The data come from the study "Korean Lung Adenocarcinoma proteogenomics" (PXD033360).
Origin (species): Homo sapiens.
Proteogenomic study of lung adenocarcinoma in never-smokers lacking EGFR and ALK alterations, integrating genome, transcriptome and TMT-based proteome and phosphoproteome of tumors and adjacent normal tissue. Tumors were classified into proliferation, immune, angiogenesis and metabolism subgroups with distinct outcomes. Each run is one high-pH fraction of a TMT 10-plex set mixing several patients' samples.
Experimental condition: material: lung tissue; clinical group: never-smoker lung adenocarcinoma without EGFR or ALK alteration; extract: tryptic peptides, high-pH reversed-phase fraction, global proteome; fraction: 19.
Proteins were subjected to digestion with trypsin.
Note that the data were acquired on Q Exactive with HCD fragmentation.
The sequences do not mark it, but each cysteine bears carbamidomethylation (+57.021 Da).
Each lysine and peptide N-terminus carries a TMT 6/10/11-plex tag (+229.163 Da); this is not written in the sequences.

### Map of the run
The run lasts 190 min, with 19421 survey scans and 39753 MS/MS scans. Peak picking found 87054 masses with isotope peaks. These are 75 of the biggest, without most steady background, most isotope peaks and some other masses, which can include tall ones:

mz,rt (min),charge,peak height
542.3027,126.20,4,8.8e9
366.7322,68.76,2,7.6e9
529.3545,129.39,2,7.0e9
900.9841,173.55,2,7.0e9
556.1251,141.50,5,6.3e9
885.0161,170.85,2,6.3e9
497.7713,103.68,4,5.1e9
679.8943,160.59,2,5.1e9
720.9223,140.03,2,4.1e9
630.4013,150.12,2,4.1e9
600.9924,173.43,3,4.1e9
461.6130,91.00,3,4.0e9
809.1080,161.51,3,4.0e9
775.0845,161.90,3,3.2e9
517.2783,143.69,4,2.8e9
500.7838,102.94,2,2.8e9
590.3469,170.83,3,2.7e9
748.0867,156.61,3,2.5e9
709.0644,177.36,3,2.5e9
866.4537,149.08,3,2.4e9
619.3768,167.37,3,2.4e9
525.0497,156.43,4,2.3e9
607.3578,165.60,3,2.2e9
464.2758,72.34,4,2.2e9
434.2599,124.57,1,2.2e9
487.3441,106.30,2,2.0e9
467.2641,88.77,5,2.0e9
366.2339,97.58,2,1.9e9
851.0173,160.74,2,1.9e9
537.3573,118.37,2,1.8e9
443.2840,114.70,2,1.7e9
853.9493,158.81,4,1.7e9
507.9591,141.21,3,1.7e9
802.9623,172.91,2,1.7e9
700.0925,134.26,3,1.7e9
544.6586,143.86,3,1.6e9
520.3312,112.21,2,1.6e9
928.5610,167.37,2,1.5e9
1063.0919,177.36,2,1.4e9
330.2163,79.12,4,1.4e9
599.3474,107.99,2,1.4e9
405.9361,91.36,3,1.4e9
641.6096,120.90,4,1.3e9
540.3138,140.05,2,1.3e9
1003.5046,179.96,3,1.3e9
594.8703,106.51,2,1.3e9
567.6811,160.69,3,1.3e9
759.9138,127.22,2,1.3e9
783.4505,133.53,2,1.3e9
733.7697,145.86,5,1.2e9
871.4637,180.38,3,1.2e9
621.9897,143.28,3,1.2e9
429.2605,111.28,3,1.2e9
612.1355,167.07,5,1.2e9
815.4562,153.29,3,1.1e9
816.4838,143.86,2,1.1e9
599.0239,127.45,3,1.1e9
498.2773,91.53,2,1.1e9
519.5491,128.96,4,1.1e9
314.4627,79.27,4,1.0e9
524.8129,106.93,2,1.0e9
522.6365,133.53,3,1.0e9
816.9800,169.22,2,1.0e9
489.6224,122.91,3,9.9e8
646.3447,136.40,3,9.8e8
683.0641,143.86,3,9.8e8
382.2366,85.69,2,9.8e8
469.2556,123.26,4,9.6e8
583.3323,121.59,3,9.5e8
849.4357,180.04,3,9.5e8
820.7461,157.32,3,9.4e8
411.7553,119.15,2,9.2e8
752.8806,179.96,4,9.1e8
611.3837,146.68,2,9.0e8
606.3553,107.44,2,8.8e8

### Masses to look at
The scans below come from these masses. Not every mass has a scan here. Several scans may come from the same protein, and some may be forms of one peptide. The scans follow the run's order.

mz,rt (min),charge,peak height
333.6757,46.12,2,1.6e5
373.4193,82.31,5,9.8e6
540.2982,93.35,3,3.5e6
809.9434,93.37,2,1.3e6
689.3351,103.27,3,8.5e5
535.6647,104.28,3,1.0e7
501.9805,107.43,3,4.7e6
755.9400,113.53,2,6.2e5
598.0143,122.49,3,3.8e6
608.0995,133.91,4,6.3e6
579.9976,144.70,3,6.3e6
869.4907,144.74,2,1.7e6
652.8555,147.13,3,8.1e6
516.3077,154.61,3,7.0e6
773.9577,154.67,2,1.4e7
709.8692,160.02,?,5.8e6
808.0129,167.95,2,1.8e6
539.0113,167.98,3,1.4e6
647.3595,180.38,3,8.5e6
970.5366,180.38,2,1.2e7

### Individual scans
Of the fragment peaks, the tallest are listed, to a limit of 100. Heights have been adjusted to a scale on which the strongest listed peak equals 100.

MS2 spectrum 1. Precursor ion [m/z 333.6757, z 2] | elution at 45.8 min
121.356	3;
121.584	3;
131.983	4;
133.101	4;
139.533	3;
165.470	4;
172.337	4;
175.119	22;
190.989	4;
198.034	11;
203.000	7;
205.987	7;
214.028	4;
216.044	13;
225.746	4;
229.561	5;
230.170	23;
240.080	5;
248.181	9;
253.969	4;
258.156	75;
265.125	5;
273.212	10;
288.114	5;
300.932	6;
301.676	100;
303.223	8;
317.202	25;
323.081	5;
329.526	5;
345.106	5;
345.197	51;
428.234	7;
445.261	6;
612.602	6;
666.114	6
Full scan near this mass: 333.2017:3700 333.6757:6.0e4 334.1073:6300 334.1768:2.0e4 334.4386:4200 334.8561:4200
Matched peaks: none made
ID: no confident match

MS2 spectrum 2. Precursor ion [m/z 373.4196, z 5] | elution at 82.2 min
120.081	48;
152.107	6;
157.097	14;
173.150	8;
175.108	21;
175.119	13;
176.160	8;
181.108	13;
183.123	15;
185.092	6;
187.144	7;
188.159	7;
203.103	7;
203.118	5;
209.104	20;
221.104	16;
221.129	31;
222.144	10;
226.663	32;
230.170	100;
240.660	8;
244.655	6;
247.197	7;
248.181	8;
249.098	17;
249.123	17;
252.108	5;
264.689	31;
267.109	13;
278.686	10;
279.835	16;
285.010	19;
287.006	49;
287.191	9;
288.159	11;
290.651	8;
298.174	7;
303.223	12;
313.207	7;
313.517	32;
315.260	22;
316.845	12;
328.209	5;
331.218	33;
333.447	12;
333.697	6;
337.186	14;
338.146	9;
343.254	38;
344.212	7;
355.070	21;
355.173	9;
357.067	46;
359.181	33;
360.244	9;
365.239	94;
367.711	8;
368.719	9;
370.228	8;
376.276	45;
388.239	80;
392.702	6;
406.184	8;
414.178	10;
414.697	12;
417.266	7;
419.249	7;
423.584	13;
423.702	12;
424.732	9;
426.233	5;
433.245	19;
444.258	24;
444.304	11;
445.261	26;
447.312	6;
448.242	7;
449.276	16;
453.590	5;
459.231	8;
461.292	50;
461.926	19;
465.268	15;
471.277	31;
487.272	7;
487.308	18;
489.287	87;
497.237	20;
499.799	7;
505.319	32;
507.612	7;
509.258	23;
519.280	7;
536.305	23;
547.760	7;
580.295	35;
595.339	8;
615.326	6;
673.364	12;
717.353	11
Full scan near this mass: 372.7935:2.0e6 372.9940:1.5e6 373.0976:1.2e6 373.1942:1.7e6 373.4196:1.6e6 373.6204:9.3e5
Matched peaks: none made
ID: no confident match

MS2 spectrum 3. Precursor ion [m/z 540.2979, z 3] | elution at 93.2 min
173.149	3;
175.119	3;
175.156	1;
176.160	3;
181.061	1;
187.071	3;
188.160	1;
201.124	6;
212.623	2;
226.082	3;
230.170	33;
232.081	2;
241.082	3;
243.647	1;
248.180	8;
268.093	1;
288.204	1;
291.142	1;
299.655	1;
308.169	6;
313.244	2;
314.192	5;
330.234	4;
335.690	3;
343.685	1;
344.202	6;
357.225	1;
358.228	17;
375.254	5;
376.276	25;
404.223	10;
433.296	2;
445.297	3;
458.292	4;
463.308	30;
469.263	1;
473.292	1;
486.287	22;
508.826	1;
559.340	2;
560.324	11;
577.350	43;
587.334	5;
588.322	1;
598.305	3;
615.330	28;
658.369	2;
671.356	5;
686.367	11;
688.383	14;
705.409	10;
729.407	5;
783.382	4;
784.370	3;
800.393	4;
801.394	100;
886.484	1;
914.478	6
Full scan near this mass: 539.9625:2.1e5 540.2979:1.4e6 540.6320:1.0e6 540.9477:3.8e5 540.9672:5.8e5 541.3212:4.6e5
Matched peaks:
* 376.276 = y1
* 463.308 = y2
* 577.350 = y3
* 705.409 = y4
* 358.228 = b1
* 486.287 = b2
* 615.330 = b3
* 686.367 = b4
* 801.394 = b5
* 914.478 = b6
* 445.297 = y2-H2O
* 559.340 = y3-H2O
* 560.324 = y3-NH3
* 688.383 = y4-NH3
* 344.202 = y4-H2O 2+
* 469.263 = b2-NH3
* 598.305 = b3-NH3
* 783.382 = b5-H2O
* 784.370 = b5-NH3
* 330.234 = a1
* 458.292 = a2
* 587.334 = a3
* 658.369 = a4
* 886.484 = a6
* 187.071 = internal-AD
* 230.170 = intact tag
ID: QQEADIQNSK
Chance of being right: 99%
Competing matches: none found
Source protein: Golgin subfamily B member 1 (GOLGB1, Q14789)

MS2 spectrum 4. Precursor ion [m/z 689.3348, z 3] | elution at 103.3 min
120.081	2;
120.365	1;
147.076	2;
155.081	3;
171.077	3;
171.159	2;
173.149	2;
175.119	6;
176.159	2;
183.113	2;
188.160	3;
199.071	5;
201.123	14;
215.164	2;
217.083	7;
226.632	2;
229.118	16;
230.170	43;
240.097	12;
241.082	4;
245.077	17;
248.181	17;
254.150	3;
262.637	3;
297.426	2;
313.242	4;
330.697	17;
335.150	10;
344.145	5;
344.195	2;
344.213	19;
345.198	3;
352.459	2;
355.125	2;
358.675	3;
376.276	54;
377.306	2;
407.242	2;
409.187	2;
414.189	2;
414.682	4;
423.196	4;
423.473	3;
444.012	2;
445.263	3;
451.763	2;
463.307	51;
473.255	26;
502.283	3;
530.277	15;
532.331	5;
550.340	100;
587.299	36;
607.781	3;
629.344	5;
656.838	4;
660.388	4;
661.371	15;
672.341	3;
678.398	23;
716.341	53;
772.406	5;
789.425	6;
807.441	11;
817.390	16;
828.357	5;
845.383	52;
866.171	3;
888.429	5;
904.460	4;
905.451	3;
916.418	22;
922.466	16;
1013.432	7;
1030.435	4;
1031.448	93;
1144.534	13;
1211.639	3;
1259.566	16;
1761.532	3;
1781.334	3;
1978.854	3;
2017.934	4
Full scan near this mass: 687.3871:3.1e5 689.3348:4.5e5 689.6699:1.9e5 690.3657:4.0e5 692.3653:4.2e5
Matched peaks:
* 376.276 = y1
* 463.307 = y2
* 550.340 = y3
* 678.398 = y4
* 807.441 = y5
* 922.466 = y6
* 344.213 = b1
* 473.255 = b2
* 587.299 = b3
* 716.341 = b4
* 845.383 = b5
* 916.418 = b6
* 1031.448 = b7
* 1144.534 = b8
* 1259.566 = b9
* 532.331 = y3-H2O
* 660.388 = y4-H2O
* 661.371 = y4-NH3
* 330.697 = y4-H2O 2+
* 789.425 = y5-H2O
* 904.460 = y6-H2O
* 828.357 = b5-NH3
* 1013.432 = b7-H2O
* 445.263 = a2
* 817.390 = a5
* 888.429 = a6
* 201.123 = internal-DL-CO
* 217.083 = internal-DE-CO
* 229.118 = internal-DL
* 245.077 = internal-DE
* 344.145 = internal-DLD
* 230.170 = intact tag
ID: NENEEADLDEQSSK
Chance of being right: 99%
Competing matches: none found
Source protein: Protein phosphatase 1 regulatory subunit 12B (PPP1R12B, O60237)

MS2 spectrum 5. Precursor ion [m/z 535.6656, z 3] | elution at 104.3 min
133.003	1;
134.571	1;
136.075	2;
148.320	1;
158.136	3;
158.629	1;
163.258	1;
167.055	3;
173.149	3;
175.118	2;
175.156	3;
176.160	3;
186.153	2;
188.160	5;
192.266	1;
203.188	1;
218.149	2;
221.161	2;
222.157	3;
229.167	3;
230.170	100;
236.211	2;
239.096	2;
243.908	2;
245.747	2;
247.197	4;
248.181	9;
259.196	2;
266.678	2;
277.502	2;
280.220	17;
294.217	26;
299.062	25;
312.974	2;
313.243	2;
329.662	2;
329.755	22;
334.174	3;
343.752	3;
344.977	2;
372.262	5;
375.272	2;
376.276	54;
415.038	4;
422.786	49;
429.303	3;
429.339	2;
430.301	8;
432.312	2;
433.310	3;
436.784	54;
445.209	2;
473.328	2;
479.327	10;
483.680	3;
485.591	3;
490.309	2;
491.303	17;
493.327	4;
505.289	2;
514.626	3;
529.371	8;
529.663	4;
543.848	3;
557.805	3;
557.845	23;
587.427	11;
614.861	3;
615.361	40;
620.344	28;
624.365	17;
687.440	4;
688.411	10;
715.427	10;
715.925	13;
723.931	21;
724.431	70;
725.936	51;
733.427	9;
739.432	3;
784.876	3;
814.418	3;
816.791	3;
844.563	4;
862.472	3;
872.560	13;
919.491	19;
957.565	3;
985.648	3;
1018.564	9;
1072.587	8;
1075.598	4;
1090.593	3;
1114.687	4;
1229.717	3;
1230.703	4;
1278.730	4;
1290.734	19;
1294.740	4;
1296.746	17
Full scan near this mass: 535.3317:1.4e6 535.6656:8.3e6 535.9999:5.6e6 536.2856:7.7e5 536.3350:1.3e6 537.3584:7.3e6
Matched peaks:
* 376.276 = y1
* 491.303 = y2
* 620.344 = y3
* 733.427 = y4
* 862.472 = y5
* 919.491 = y6
* 1018.564 = y7
* 587.427 = b1
* 294.217 = b1 2+
* 343.752 = b2 2+
* 372.262 = b3 2+
* 872.560 = b4
* 436.784 = b4 2+
* 985.648 = b5
* 493.327 = b5 2+
* 1114.687 = b6
* 557.845 = b6 2+
* 1229.717 = b7
* 615.361 = b7 2+
* 844.563 = a4
* 529.663 = parent-H2O 3+
* 230.170 = intact tag
ID: KVGEIEDK
Chance of being right: 99%
Competing matches: none found
Source protein: Golgin subfamily B member 1 (GOLGB1, Q14789)

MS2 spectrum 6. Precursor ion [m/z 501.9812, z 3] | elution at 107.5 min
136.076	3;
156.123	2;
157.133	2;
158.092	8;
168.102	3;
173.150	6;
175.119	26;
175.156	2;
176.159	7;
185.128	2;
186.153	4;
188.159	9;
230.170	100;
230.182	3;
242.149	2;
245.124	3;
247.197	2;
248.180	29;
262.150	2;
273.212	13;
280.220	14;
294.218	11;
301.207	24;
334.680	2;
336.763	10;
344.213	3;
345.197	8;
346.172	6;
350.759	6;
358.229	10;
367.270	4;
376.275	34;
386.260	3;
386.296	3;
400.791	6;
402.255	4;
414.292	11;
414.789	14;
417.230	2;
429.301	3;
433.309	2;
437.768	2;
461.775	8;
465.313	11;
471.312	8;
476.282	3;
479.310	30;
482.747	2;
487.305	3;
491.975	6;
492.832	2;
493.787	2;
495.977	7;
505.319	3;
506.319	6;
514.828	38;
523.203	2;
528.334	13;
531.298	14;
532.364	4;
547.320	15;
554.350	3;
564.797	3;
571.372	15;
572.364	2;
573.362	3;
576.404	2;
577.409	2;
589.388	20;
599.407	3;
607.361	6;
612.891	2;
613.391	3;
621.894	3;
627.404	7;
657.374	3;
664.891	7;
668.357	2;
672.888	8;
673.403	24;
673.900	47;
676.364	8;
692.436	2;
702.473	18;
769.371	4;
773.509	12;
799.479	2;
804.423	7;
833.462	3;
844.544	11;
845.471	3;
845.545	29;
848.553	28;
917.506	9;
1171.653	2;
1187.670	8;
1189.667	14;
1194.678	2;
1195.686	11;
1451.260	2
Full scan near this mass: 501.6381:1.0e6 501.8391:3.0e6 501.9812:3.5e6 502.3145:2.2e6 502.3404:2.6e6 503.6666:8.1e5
Matched peaks:
* 175.119 = y1
* 262.150 = y2
* 476.282 = y4
* 547.320 = y5
* 676.364 = y6
* 804.423 = y7
* 917.506 = y8
* 294.218 = b1 2+
* 350.759 = b2 2+
* 414.789 = b3 2+
* 479.310 = b4 2+
* 514.828 = b5 2+
* 571.372 = b6 2+
* 621.894 = b7 2+
* 158.092 = y1-NH3
* 245.124 = y2-NH3
* 346.172 = y3-NH3
* 506.319 = b5-NH3 2+
* 612.891 = b7-H2O 2+
* 495.977 = parent-H2O 3+
* 230.170 = intact tag
* 613.391 = b7-H2O 2+ isotope
ID: KLQEALTSR
Chance of being right: 99%
Competing matches: none found
Source protein: Golgin subfamily B member 1 (GOLGB1, Q14789)

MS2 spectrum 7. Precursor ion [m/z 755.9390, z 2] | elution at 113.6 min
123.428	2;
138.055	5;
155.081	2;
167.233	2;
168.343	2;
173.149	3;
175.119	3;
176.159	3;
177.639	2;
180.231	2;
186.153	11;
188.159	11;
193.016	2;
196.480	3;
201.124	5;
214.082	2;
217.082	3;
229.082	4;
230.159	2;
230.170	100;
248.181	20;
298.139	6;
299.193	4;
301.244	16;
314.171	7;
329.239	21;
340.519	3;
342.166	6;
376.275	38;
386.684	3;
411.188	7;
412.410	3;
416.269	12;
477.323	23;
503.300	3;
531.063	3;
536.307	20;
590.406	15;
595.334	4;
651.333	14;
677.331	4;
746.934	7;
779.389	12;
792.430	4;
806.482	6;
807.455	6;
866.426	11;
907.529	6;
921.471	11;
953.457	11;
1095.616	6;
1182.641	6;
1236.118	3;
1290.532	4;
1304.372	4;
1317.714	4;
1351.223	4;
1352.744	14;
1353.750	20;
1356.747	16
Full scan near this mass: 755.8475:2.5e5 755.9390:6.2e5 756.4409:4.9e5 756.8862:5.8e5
Matched peaks:
* 376.275 = y1
* 477.323 = y2
* 590.406 = y3
* 806.482 = y5
* 907.529 = y6
* 1095.616 = y8
* 1182.641 = y9
* 329.239 = b1
* 416.269 = b2
* 503.300 = b3
* 792.430 = b6
* 921.471 = b7
* 301.244 = a1
* 746.934 = parent-H2O 2+
* 230.170 = intact tag
ID: VSSTTSELTK
Chance of being right: 99%
Competing matches: none found
Source protein: Golgin subfamily B member 1 (GOLGB1, Q14789)

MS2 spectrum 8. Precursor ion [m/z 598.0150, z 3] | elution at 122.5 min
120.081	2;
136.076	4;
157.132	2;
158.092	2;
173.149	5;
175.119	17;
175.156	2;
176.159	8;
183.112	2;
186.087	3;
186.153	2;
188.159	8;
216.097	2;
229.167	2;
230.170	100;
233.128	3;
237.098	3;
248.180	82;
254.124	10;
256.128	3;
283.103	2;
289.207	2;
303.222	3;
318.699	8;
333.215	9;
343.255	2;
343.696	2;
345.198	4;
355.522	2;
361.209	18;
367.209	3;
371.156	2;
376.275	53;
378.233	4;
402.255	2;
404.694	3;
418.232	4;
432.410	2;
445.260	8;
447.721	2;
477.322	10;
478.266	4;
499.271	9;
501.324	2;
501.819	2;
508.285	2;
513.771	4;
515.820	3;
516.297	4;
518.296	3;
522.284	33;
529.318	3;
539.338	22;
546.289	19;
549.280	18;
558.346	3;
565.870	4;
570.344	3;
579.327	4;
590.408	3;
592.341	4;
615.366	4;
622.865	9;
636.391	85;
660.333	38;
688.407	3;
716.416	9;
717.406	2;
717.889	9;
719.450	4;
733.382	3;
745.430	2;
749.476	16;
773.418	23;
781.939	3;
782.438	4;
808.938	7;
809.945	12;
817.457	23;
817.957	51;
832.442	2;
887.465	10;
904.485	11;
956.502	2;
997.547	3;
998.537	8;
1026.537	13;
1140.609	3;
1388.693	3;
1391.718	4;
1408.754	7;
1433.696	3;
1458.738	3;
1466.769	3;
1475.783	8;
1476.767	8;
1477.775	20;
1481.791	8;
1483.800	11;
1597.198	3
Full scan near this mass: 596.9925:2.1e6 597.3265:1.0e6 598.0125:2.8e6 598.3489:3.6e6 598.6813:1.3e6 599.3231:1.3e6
Matched peaks:
* 376.275 = y1
* 539.338 = y2
* 636.391 = y3
* 318.699 = y3 2+
* 749.476 = y4
* 716.416 = y10 2+
* 361.209 = b1
* 418.232 = b2
* 546.289 = b3
* 660.333 = b4
* 773.418 = b5
* 887.465 = b6
* 522.284 = b7 2+
* 558.346 = y7-NH3 2+
* 615.366 = y8-NH3 2+
* 1026.537 = b7-NH3
* 513.771 = b7-NH3 2+
* 333.215 = a1
* 518.296 = a3
* 592.341 = parent-NH3 3+
* 136.076 = Imm-Y
* 230.170 = intact tag
ID: MGQNLNRIPYK
Chance of being right: 99%
Competing matches: none found
Source protein: Scaffold protein ILK (ILK, Q13418)

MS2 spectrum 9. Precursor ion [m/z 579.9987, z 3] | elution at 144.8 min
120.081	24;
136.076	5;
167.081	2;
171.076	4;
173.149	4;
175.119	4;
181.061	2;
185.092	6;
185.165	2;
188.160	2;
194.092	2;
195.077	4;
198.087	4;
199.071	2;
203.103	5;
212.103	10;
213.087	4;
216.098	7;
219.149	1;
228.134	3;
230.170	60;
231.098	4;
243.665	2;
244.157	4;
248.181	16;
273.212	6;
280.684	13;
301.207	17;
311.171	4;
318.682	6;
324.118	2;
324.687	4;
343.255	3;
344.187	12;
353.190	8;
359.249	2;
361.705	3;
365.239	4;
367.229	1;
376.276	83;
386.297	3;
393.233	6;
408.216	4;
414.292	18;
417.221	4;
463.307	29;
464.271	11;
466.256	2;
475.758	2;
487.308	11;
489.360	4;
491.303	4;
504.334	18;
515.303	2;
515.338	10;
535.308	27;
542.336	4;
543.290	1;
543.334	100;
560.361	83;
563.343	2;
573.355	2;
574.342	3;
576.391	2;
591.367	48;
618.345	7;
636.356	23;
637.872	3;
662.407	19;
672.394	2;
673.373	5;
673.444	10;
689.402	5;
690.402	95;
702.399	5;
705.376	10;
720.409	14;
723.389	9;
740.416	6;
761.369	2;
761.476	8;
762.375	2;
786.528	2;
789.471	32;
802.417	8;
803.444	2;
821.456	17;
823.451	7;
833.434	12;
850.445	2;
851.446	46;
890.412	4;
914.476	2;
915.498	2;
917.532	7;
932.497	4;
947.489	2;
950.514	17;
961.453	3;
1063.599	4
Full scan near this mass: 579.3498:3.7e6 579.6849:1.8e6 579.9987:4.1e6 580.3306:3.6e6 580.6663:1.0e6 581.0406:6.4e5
Matched peaks:
* 376.276 = y1
* 504.334 = y2
* 591.367 = y3
* 720.409 = y4
* 821.456 = y5
* 301.207 = b1
* 414.292 = b2
* 543.334 = b3
* 690.402 = b4
* 789.471 = b5
* 917.532 = b6
* 359.249 = y1-NH3
* 487.308 = y2-NH3
* 244.157 = y2-NH3 2+
* 573.355 = y3-H2O
* 574.342 = y3-NH3
* 702.399 = y4-H2O
* 803.444 = y5-H2O
* 932.497 = y6-NH3
* 466.256 = y6-H2O 2+
* 672.394 = b4-H2O
* 273.212 = a1
* 386.297 = a2
* 515.338 = a3
* 662.407 = a4
* 761.476 = a5
* 198.087 = internal-SQ-H2O
* 203.103 = internal-TE-CO
* 213.087 = internal-TE-H2O
* 216.098 = internal-SQ
* 228.134 = internal-VQ
* 231.098 = internal-TE
* 120.081 = Imm-F
* 230.170 = intact tag
ID: ALEFVQTESQK
Chance of being right: 99%
Competing matches: none found
Source protein: Golgin subfamily B member 1 (GOLGB1, Q14789)

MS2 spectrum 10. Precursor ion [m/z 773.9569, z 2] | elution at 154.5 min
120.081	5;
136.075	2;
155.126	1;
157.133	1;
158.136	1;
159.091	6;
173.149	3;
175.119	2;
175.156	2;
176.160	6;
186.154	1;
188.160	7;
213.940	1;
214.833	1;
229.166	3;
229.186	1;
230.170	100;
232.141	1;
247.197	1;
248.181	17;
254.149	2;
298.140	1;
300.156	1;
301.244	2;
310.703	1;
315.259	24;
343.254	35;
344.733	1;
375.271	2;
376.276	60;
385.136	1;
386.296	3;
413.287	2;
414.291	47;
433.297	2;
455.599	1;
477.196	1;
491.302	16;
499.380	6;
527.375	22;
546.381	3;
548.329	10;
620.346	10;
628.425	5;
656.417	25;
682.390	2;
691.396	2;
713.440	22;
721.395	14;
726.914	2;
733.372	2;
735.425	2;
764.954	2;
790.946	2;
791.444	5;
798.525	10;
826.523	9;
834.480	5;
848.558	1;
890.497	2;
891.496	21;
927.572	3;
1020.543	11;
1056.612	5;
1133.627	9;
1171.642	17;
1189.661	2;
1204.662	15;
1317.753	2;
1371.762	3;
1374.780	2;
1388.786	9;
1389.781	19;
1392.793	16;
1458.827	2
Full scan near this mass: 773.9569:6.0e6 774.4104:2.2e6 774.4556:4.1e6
Matched peaks:
* 376.276 = y1
* 491.302 = y2
* 620.346 = y3
* 721.395 = y4
* 834.480 = y5
* 891.496 = y6
* 1020.543 = y7
* 1133.627 = y8
* 1204.662 = y9
* 343.254 = b1
* 414.291 = b2
* 527.375 = b3
* 656.417 = b4
* 713.440 = b5
* 826.523 = b6
* 927.572 = b7
* 1056.612 = b8
* 1171.642 = b9
* 315.259 = a1
* 386.296 = a2
* 499.380 = a3
* 628.425 = a4
* 798.525 = a6
* 764.954 = parent-H2O 2+
* 300.156 = internal-LEG
* 230.170 = intact tag
ID: LALEGLTEDK
Chance of being right: 99%
Competing matches: none found
Source protein: Golgin subfamily B member 1 (GOLGB1, Q14789)

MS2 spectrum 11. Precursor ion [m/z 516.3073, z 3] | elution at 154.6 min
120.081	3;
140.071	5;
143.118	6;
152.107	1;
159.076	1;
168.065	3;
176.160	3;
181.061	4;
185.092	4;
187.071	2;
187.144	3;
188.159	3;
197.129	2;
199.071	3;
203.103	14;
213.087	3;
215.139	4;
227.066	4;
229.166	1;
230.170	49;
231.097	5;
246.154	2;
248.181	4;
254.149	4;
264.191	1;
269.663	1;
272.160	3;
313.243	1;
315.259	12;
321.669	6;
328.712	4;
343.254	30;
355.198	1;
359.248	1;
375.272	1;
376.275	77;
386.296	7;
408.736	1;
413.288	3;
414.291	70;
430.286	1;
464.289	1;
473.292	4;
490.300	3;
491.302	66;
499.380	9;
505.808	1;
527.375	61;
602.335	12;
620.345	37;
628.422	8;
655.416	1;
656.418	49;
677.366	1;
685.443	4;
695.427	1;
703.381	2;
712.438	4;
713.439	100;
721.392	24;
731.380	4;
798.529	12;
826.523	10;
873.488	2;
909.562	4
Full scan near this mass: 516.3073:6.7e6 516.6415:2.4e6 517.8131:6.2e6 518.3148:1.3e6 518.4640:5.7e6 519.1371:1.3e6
Same neutral mass as scan 10, in a different charge state and at about the same time. The peaks in common include scan 10's b3, b4, b5, b6, y1, y2, y3 and y4.
Matched peaks:
* 376.275 = y1
* 491.302 = y2
* 246.154 = y2 2+
* 620.345 = y3
* 721.392 = y4
* 343.254 = b1
* 414.291 = b2
* 527.375 = b3
* 656.418 = b4
* 713.439 = b5
* 826.523 = b6
* 359.248 = y1-NH3
* 473.292 = y2-H2O
* 602.335 = y3-H2O
* 703.381 = y4-H2O
* 408.736 = y5-H2O 2+
* 873.488 = y6-H2O
* 695.427 = b5-H2O
* 909.562 = b7-H2O
* 315.259 = a1
* 386.296 = a2
* 499.380 = a3
* 628.422 = a4
* 685.443 = a5
* 798.529 = a6
* 159.076 = internal-EG-CO
* 187.071 = internal-EG
* 187.144 = internal-LT-CO
* 197.129 = internal-LT-H2O
* 203.103 = internal-TE-CO
* 213.087 = internal-TE-H2O
* 215.139 = internal-LT
* 231.097 = internal-TE
* 254.149 = internal-GLT-H2O
* 272.160 = internal-GLT
* 230.170 = intact tag
ID: LALEGLTEDK
Chance of being right: 99%
Competing matches: none found
Source protein: Golgin subfamily B member 1 (GOLGB1, Q14789)

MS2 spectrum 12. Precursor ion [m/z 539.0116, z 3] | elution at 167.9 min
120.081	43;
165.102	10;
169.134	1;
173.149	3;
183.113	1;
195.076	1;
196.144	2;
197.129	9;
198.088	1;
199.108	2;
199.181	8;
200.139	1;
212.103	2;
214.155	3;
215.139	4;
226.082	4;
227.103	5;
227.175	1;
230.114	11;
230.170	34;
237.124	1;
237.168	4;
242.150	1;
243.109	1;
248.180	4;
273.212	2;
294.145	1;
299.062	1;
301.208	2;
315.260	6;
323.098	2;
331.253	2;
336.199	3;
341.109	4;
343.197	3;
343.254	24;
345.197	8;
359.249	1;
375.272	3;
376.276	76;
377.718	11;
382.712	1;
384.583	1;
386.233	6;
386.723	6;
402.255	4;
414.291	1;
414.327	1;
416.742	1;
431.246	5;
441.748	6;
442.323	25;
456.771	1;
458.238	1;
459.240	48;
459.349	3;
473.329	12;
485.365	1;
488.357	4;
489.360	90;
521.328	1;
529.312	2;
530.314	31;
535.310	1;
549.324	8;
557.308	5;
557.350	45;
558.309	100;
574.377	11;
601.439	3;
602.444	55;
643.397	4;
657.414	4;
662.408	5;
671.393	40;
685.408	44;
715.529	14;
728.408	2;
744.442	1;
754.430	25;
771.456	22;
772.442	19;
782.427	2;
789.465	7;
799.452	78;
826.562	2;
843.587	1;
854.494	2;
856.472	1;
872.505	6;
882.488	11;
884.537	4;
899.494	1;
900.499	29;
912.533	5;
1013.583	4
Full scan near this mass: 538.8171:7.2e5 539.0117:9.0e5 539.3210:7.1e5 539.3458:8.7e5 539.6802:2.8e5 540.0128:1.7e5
Matched peaks:
* 376.276 = y1
* 489.360 = y2
* 602.444 = y3
* 715.529 = y4
* 843.587 = y5
* 345.197 = b1
* 459.240 = b2
* 558.309 = b3
* 671.393 = b4
* 772.442 = b5
* 900.499 = b6
* 1013.583 = b7
* 359.249 = y1-NH3
* 826.562 = y5-NH3
* 754.430 = b5-H2O
* 882.488 = b6-H2O
* 431.246 = a2
* 530.314 = a3
* 643.397 = a4
* 744.442 = a5
* 872.505 = a6
* 197.129 = internal-LT-H2O
* 199.181 = internal-II-CO
* 212.103 = internal-TQ-H2O
* 214.155 = internal-QI-CO
* 215.139 = internal-LT
* 227.175 = internal-II
* 230.114 = internal-TQ
* 242.150 = internal-QI
* 343.197 = internal-LTQ
* 230.170 = intact tag
ID: DNVLTQIILK
Chance of being right: 99%
Competing matches: none found
Source protein: Kynurenine formamidase (AFMID, Q63HM1)

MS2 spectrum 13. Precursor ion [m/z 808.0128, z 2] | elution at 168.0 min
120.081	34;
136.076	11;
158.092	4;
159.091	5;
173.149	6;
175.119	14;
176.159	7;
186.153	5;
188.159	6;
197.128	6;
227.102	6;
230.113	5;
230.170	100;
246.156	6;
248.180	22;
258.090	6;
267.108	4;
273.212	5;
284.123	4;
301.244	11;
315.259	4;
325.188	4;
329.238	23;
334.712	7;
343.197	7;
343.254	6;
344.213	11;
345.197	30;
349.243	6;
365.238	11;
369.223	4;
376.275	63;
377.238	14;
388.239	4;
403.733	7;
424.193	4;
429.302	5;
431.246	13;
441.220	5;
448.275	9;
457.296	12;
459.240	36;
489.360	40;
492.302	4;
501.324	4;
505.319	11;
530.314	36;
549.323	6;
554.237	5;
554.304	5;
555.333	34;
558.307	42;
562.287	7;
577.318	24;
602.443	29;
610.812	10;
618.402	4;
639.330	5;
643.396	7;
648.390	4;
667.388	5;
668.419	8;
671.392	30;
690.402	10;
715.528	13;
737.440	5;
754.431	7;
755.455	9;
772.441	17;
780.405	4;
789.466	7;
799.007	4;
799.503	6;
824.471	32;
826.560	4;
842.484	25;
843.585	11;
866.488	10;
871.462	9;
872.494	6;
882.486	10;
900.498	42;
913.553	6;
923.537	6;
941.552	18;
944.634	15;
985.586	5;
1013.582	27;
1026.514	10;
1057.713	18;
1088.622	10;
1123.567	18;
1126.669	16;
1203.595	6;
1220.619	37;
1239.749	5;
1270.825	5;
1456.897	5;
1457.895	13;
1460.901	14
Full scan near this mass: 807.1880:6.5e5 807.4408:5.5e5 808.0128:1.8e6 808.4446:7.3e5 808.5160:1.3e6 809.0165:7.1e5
The same neutral mass as scan 12, in a different charge state and at about the same time. The peaks in common include that scan's b5, b6, b7, y1, y2, y3, y4 and y5.
Matched peaks:
* 376.275 = y1
* 489.360 = y2
* 602.443 = y3
* 715.528 = y4
* 843.585 = y5
* 944.634 = y6
* 1057.713 = y7
* 1270.825 = y9
* 345.197 = b1
* 459.240 = b2
* 558.307 = b3
* 671.392 = b4
* 772.441 = b5
* 900.498 = b6
* 1013.582 = b7
* 1126.669 = b8
* 1239.749 = b9
* 826.560 = y5-NH3
* 754.431 = b5-H2O
* 882.486 = b6-H2O
* 431.246 = a2
* 530.314 = a3
* 643.396 = a4
* 985.586 = a7
* 799.007 = parent-H2O 2+
* 799.503 = parent-NH3 2+
* 325.188 = internal-LTQ-H2O
* 343.197 = internal-LTQ
* 230.170 = intact tag
ID: DNVLTQIILK
Chance of being right: 99%
Competing matches: none found
Source protein: Kynurenine formamidase (AFMID, Q63HM1)

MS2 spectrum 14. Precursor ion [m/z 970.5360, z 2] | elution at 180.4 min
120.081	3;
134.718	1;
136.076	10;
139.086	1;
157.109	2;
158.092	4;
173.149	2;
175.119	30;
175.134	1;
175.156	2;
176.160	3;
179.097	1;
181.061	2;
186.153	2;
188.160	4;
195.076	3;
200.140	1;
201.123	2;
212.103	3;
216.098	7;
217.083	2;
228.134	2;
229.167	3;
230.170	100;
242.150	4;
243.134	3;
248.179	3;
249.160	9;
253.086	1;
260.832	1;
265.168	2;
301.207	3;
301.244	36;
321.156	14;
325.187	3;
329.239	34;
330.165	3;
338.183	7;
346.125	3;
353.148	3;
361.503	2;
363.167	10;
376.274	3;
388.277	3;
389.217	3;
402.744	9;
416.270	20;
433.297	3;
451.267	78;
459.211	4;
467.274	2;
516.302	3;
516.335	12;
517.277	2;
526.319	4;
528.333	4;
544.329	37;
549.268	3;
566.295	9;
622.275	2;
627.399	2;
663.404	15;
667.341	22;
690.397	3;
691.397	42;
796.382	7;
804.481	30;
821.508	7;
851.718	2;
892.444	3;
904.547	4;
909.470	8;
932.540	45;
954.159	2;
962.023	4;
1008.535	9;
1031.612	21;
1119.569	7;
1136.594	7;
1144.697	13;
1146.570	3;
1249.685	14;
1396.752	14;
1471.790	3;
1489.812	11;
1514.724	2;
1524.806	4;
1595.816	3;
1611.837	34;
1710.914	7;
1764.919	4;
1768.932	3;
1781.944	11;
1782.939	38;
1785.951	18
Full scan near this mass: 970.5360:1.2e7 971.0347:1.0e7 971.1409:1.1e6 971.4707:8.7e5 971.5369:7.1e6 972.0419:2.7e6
Matched peaks:
* 175.119 = y1
* 338.183 = y2
* 451.267 = y3
* 566.295 = y4
* 667.341 = y5
* 796.382 = y6
* 909.470 = y7
* 1008.535 = y8
* 1136.594 = y9
* 1249.685 = y10
* 1396.752 = y11
* 1524.806 = y12
* 1611.837 = y13
* 329.239 = b1
* 416.270 = b2
* 544.329 = b3
* 691.397 = b4
* 804.481 = b5
* 932.540 = b6
* 1031.612 = b7
* 1144.697 = b8
* 1489.812 = b11
* 157.109 = y1-H2O
* 158.092 = y1-NH3
* 321.156 = y2-NH3
* 549.268 = y4-NH3
* 892.444 = y7-NH3
* 1119.569 = y9-NH3
* 526.319 = b3-H2O
* 1471.790 = b11-H2O
* 301.244 = a1
* 388.277 = a2
* 516.335 = a3
* 663.404 = a4
* 904.547 = a6
* 962.023 = parent-NH3 2+
* 200.140 = internal-QV-CO
* 216.098 = internal-SQ
* 217.083 = internal-TD
* 228.134 = internal-QV
* 242.150 = internal-LQ
* 243.134 = internal-LE
* 330.165 = internal-TDL
* 346.125 = internal-ETD
* 363.167 = internal-SQF
* 389.217 = internal-QFL
* 459.211 = internal-LETD
* 517.277 = internal-QFLQ
* 120.081 = Imm-F
* 136.076 = Imm-Y
* 230.170 = intact tag
ID: VSQFLQVLETDLYR
Chance of being right: 99%
Competing matches: none found
Source protein: Conserved oligomeric Golgi complex subunit 8 (COG8, Q96MW5)

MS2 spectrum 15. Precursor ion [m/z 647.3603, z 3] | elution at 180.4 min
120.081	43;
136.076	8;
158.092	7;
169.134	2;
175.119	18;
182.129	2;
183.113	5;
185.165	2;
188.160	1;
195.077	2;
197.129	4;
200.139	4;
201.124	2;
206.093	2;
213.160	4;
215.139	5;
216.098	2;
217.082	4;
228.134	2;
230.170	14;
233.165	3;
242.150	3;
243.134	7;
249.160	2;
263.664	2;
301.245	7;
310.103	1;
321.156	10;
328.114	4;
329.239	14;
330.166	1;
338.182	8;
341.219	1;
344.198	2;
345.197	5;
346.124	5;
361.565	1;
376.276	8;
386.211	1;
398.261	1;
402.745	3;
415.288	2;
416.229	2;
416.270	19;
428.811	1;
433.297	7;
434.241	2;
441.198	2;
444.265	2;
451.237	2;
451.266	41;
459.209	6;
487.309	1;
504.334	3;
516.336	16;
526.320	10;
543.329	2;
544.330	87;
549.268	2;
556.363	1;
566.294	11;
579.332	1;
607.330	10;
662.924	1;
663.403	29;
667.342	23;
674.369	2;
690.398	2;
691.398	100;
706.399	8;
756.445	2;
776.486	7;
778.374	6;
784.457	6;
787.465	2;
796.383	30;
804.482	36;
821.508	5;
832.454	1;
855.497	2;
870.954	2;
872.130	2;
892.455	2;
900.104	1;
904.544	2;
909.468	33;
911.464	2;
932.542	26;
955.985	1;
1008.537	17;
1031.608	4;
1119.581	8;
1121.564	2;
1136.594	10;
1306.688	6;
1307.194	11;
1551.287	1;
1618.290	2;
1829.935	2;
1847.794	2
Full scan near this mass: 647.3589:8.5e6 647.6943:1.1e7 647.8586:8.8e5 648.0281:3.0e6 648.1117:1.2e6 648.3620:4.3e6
The same neutral mass as scan 14, at another charge and at about the same time. The peaks in common include that scan's y2, y3, y4, y5, y6, y7, y8 and y9.
Matched peaks:
* 175.119 = y1
* 338.182 = y2
* 451.266 = y3
* 566.294 = y4
* 667.342 = y5
* 796.383 = y6
* 909.468 = y7
* 1008.537 = y8
* 1136.594 = y9
* 329.239 = b1
* 416.270 = b2
* 544.330 = b3
* 691.398 = b4
* 804.482 = b5
* 932.542 = b6
* 1031.608 = b7
* 158.092 = y1-NH3
* 321.156 = y2-NH3
* 434.241 = y3-NH3
* 549.268 = y4-NH3
* 778.374 = y6-H2O
* 398.261 = b2-H2O
* 526.320 = b3-H2O
* 674.369 = b4-NH3
* 301.245 = a1
* 516.336 = a3
* 663.403 = a4
* 776.486 = a5
* 904.544 = a6
* 185.165 = internal-VL-CO
* 200.139 = internal-QV-CO
* 213.160 = internal-VL
* 215.139 = internal-LE-CO
* 216.098 = internal-SQ
* 217.082 = internal-TD
* 228.134 = internal-QV
* 242.150 = internal-LQ
* 243.134 = internal-LE
* 328.114 = internal-ETD-H2O
* 330.166 = internal-TDL
* 341.219 = internal-LQV
* 346.124 = internal-ETD
* 459.209 = internal-LETD
* 120.081 = Imm-F
* 136.076 = Imm-Y
* 230.170 = intact tag
ID: VSQFLQVLETDLYR
Chance of being right: 99%
Competing matches: none found
Source protein: Conserved oligomeric Golgi complex subunit 8 (COG8, Q96MW5)

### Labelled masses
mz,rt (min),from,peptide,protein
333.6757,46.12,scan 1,no label,-
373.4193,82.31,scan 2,no label,-
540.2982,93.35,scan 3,QQEADIQNSK,GOLGB1
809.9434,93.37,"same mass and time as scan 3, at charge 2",QQEADIQNSK,GOLGB1
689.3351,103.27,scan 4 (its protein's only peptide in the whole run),NENEEADLDEQSSK,PPP1R12B (rests on one peptide)
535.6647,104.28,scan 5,KVGEIEDK,GOLGB1
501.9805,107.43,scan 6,KLQEALTSR,GOLGB1
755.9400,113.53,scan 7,VSSTTSELTK,GOLGB1
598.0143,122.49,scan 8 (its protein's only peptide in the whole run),MGQNLNRIPYK,ILK (rests on one peptide)
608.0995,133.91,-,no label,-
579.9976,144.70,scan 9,ALEFVQTESQK,GOLGB1
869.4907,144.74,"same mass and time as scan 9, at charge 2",ALEFVQTESQK,GOLGB1
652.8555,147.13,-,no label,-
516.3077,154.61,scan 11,LALEGLTEDK,GOLGB1
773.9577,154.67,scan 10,LALEGLTEDK,GOLGB1
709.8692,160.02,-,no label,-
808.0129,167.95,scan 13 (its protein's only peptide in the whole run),DNVLTQIILK,AFMID (rests on one peptide)
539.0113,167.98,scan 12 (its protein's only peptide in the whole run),DNVLTQIILK,AFMID (rests on one peptide)
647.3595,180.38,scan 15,VSQFLQVLETDLYR,COG8
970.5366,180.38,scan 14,VSQFLQVLETDLYR,COG8

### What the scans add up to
- Scans 3, 5, 6, 7, 9, 10 and 11: 6 peptides of Golgin subfamily B member 1 (GOLGB1, Q14789). These scans cover residues 1179-1187, 1325-1334, 1574-1583, 2044-2054, 2344-2353 and 2672-2679 of its 3259 residues.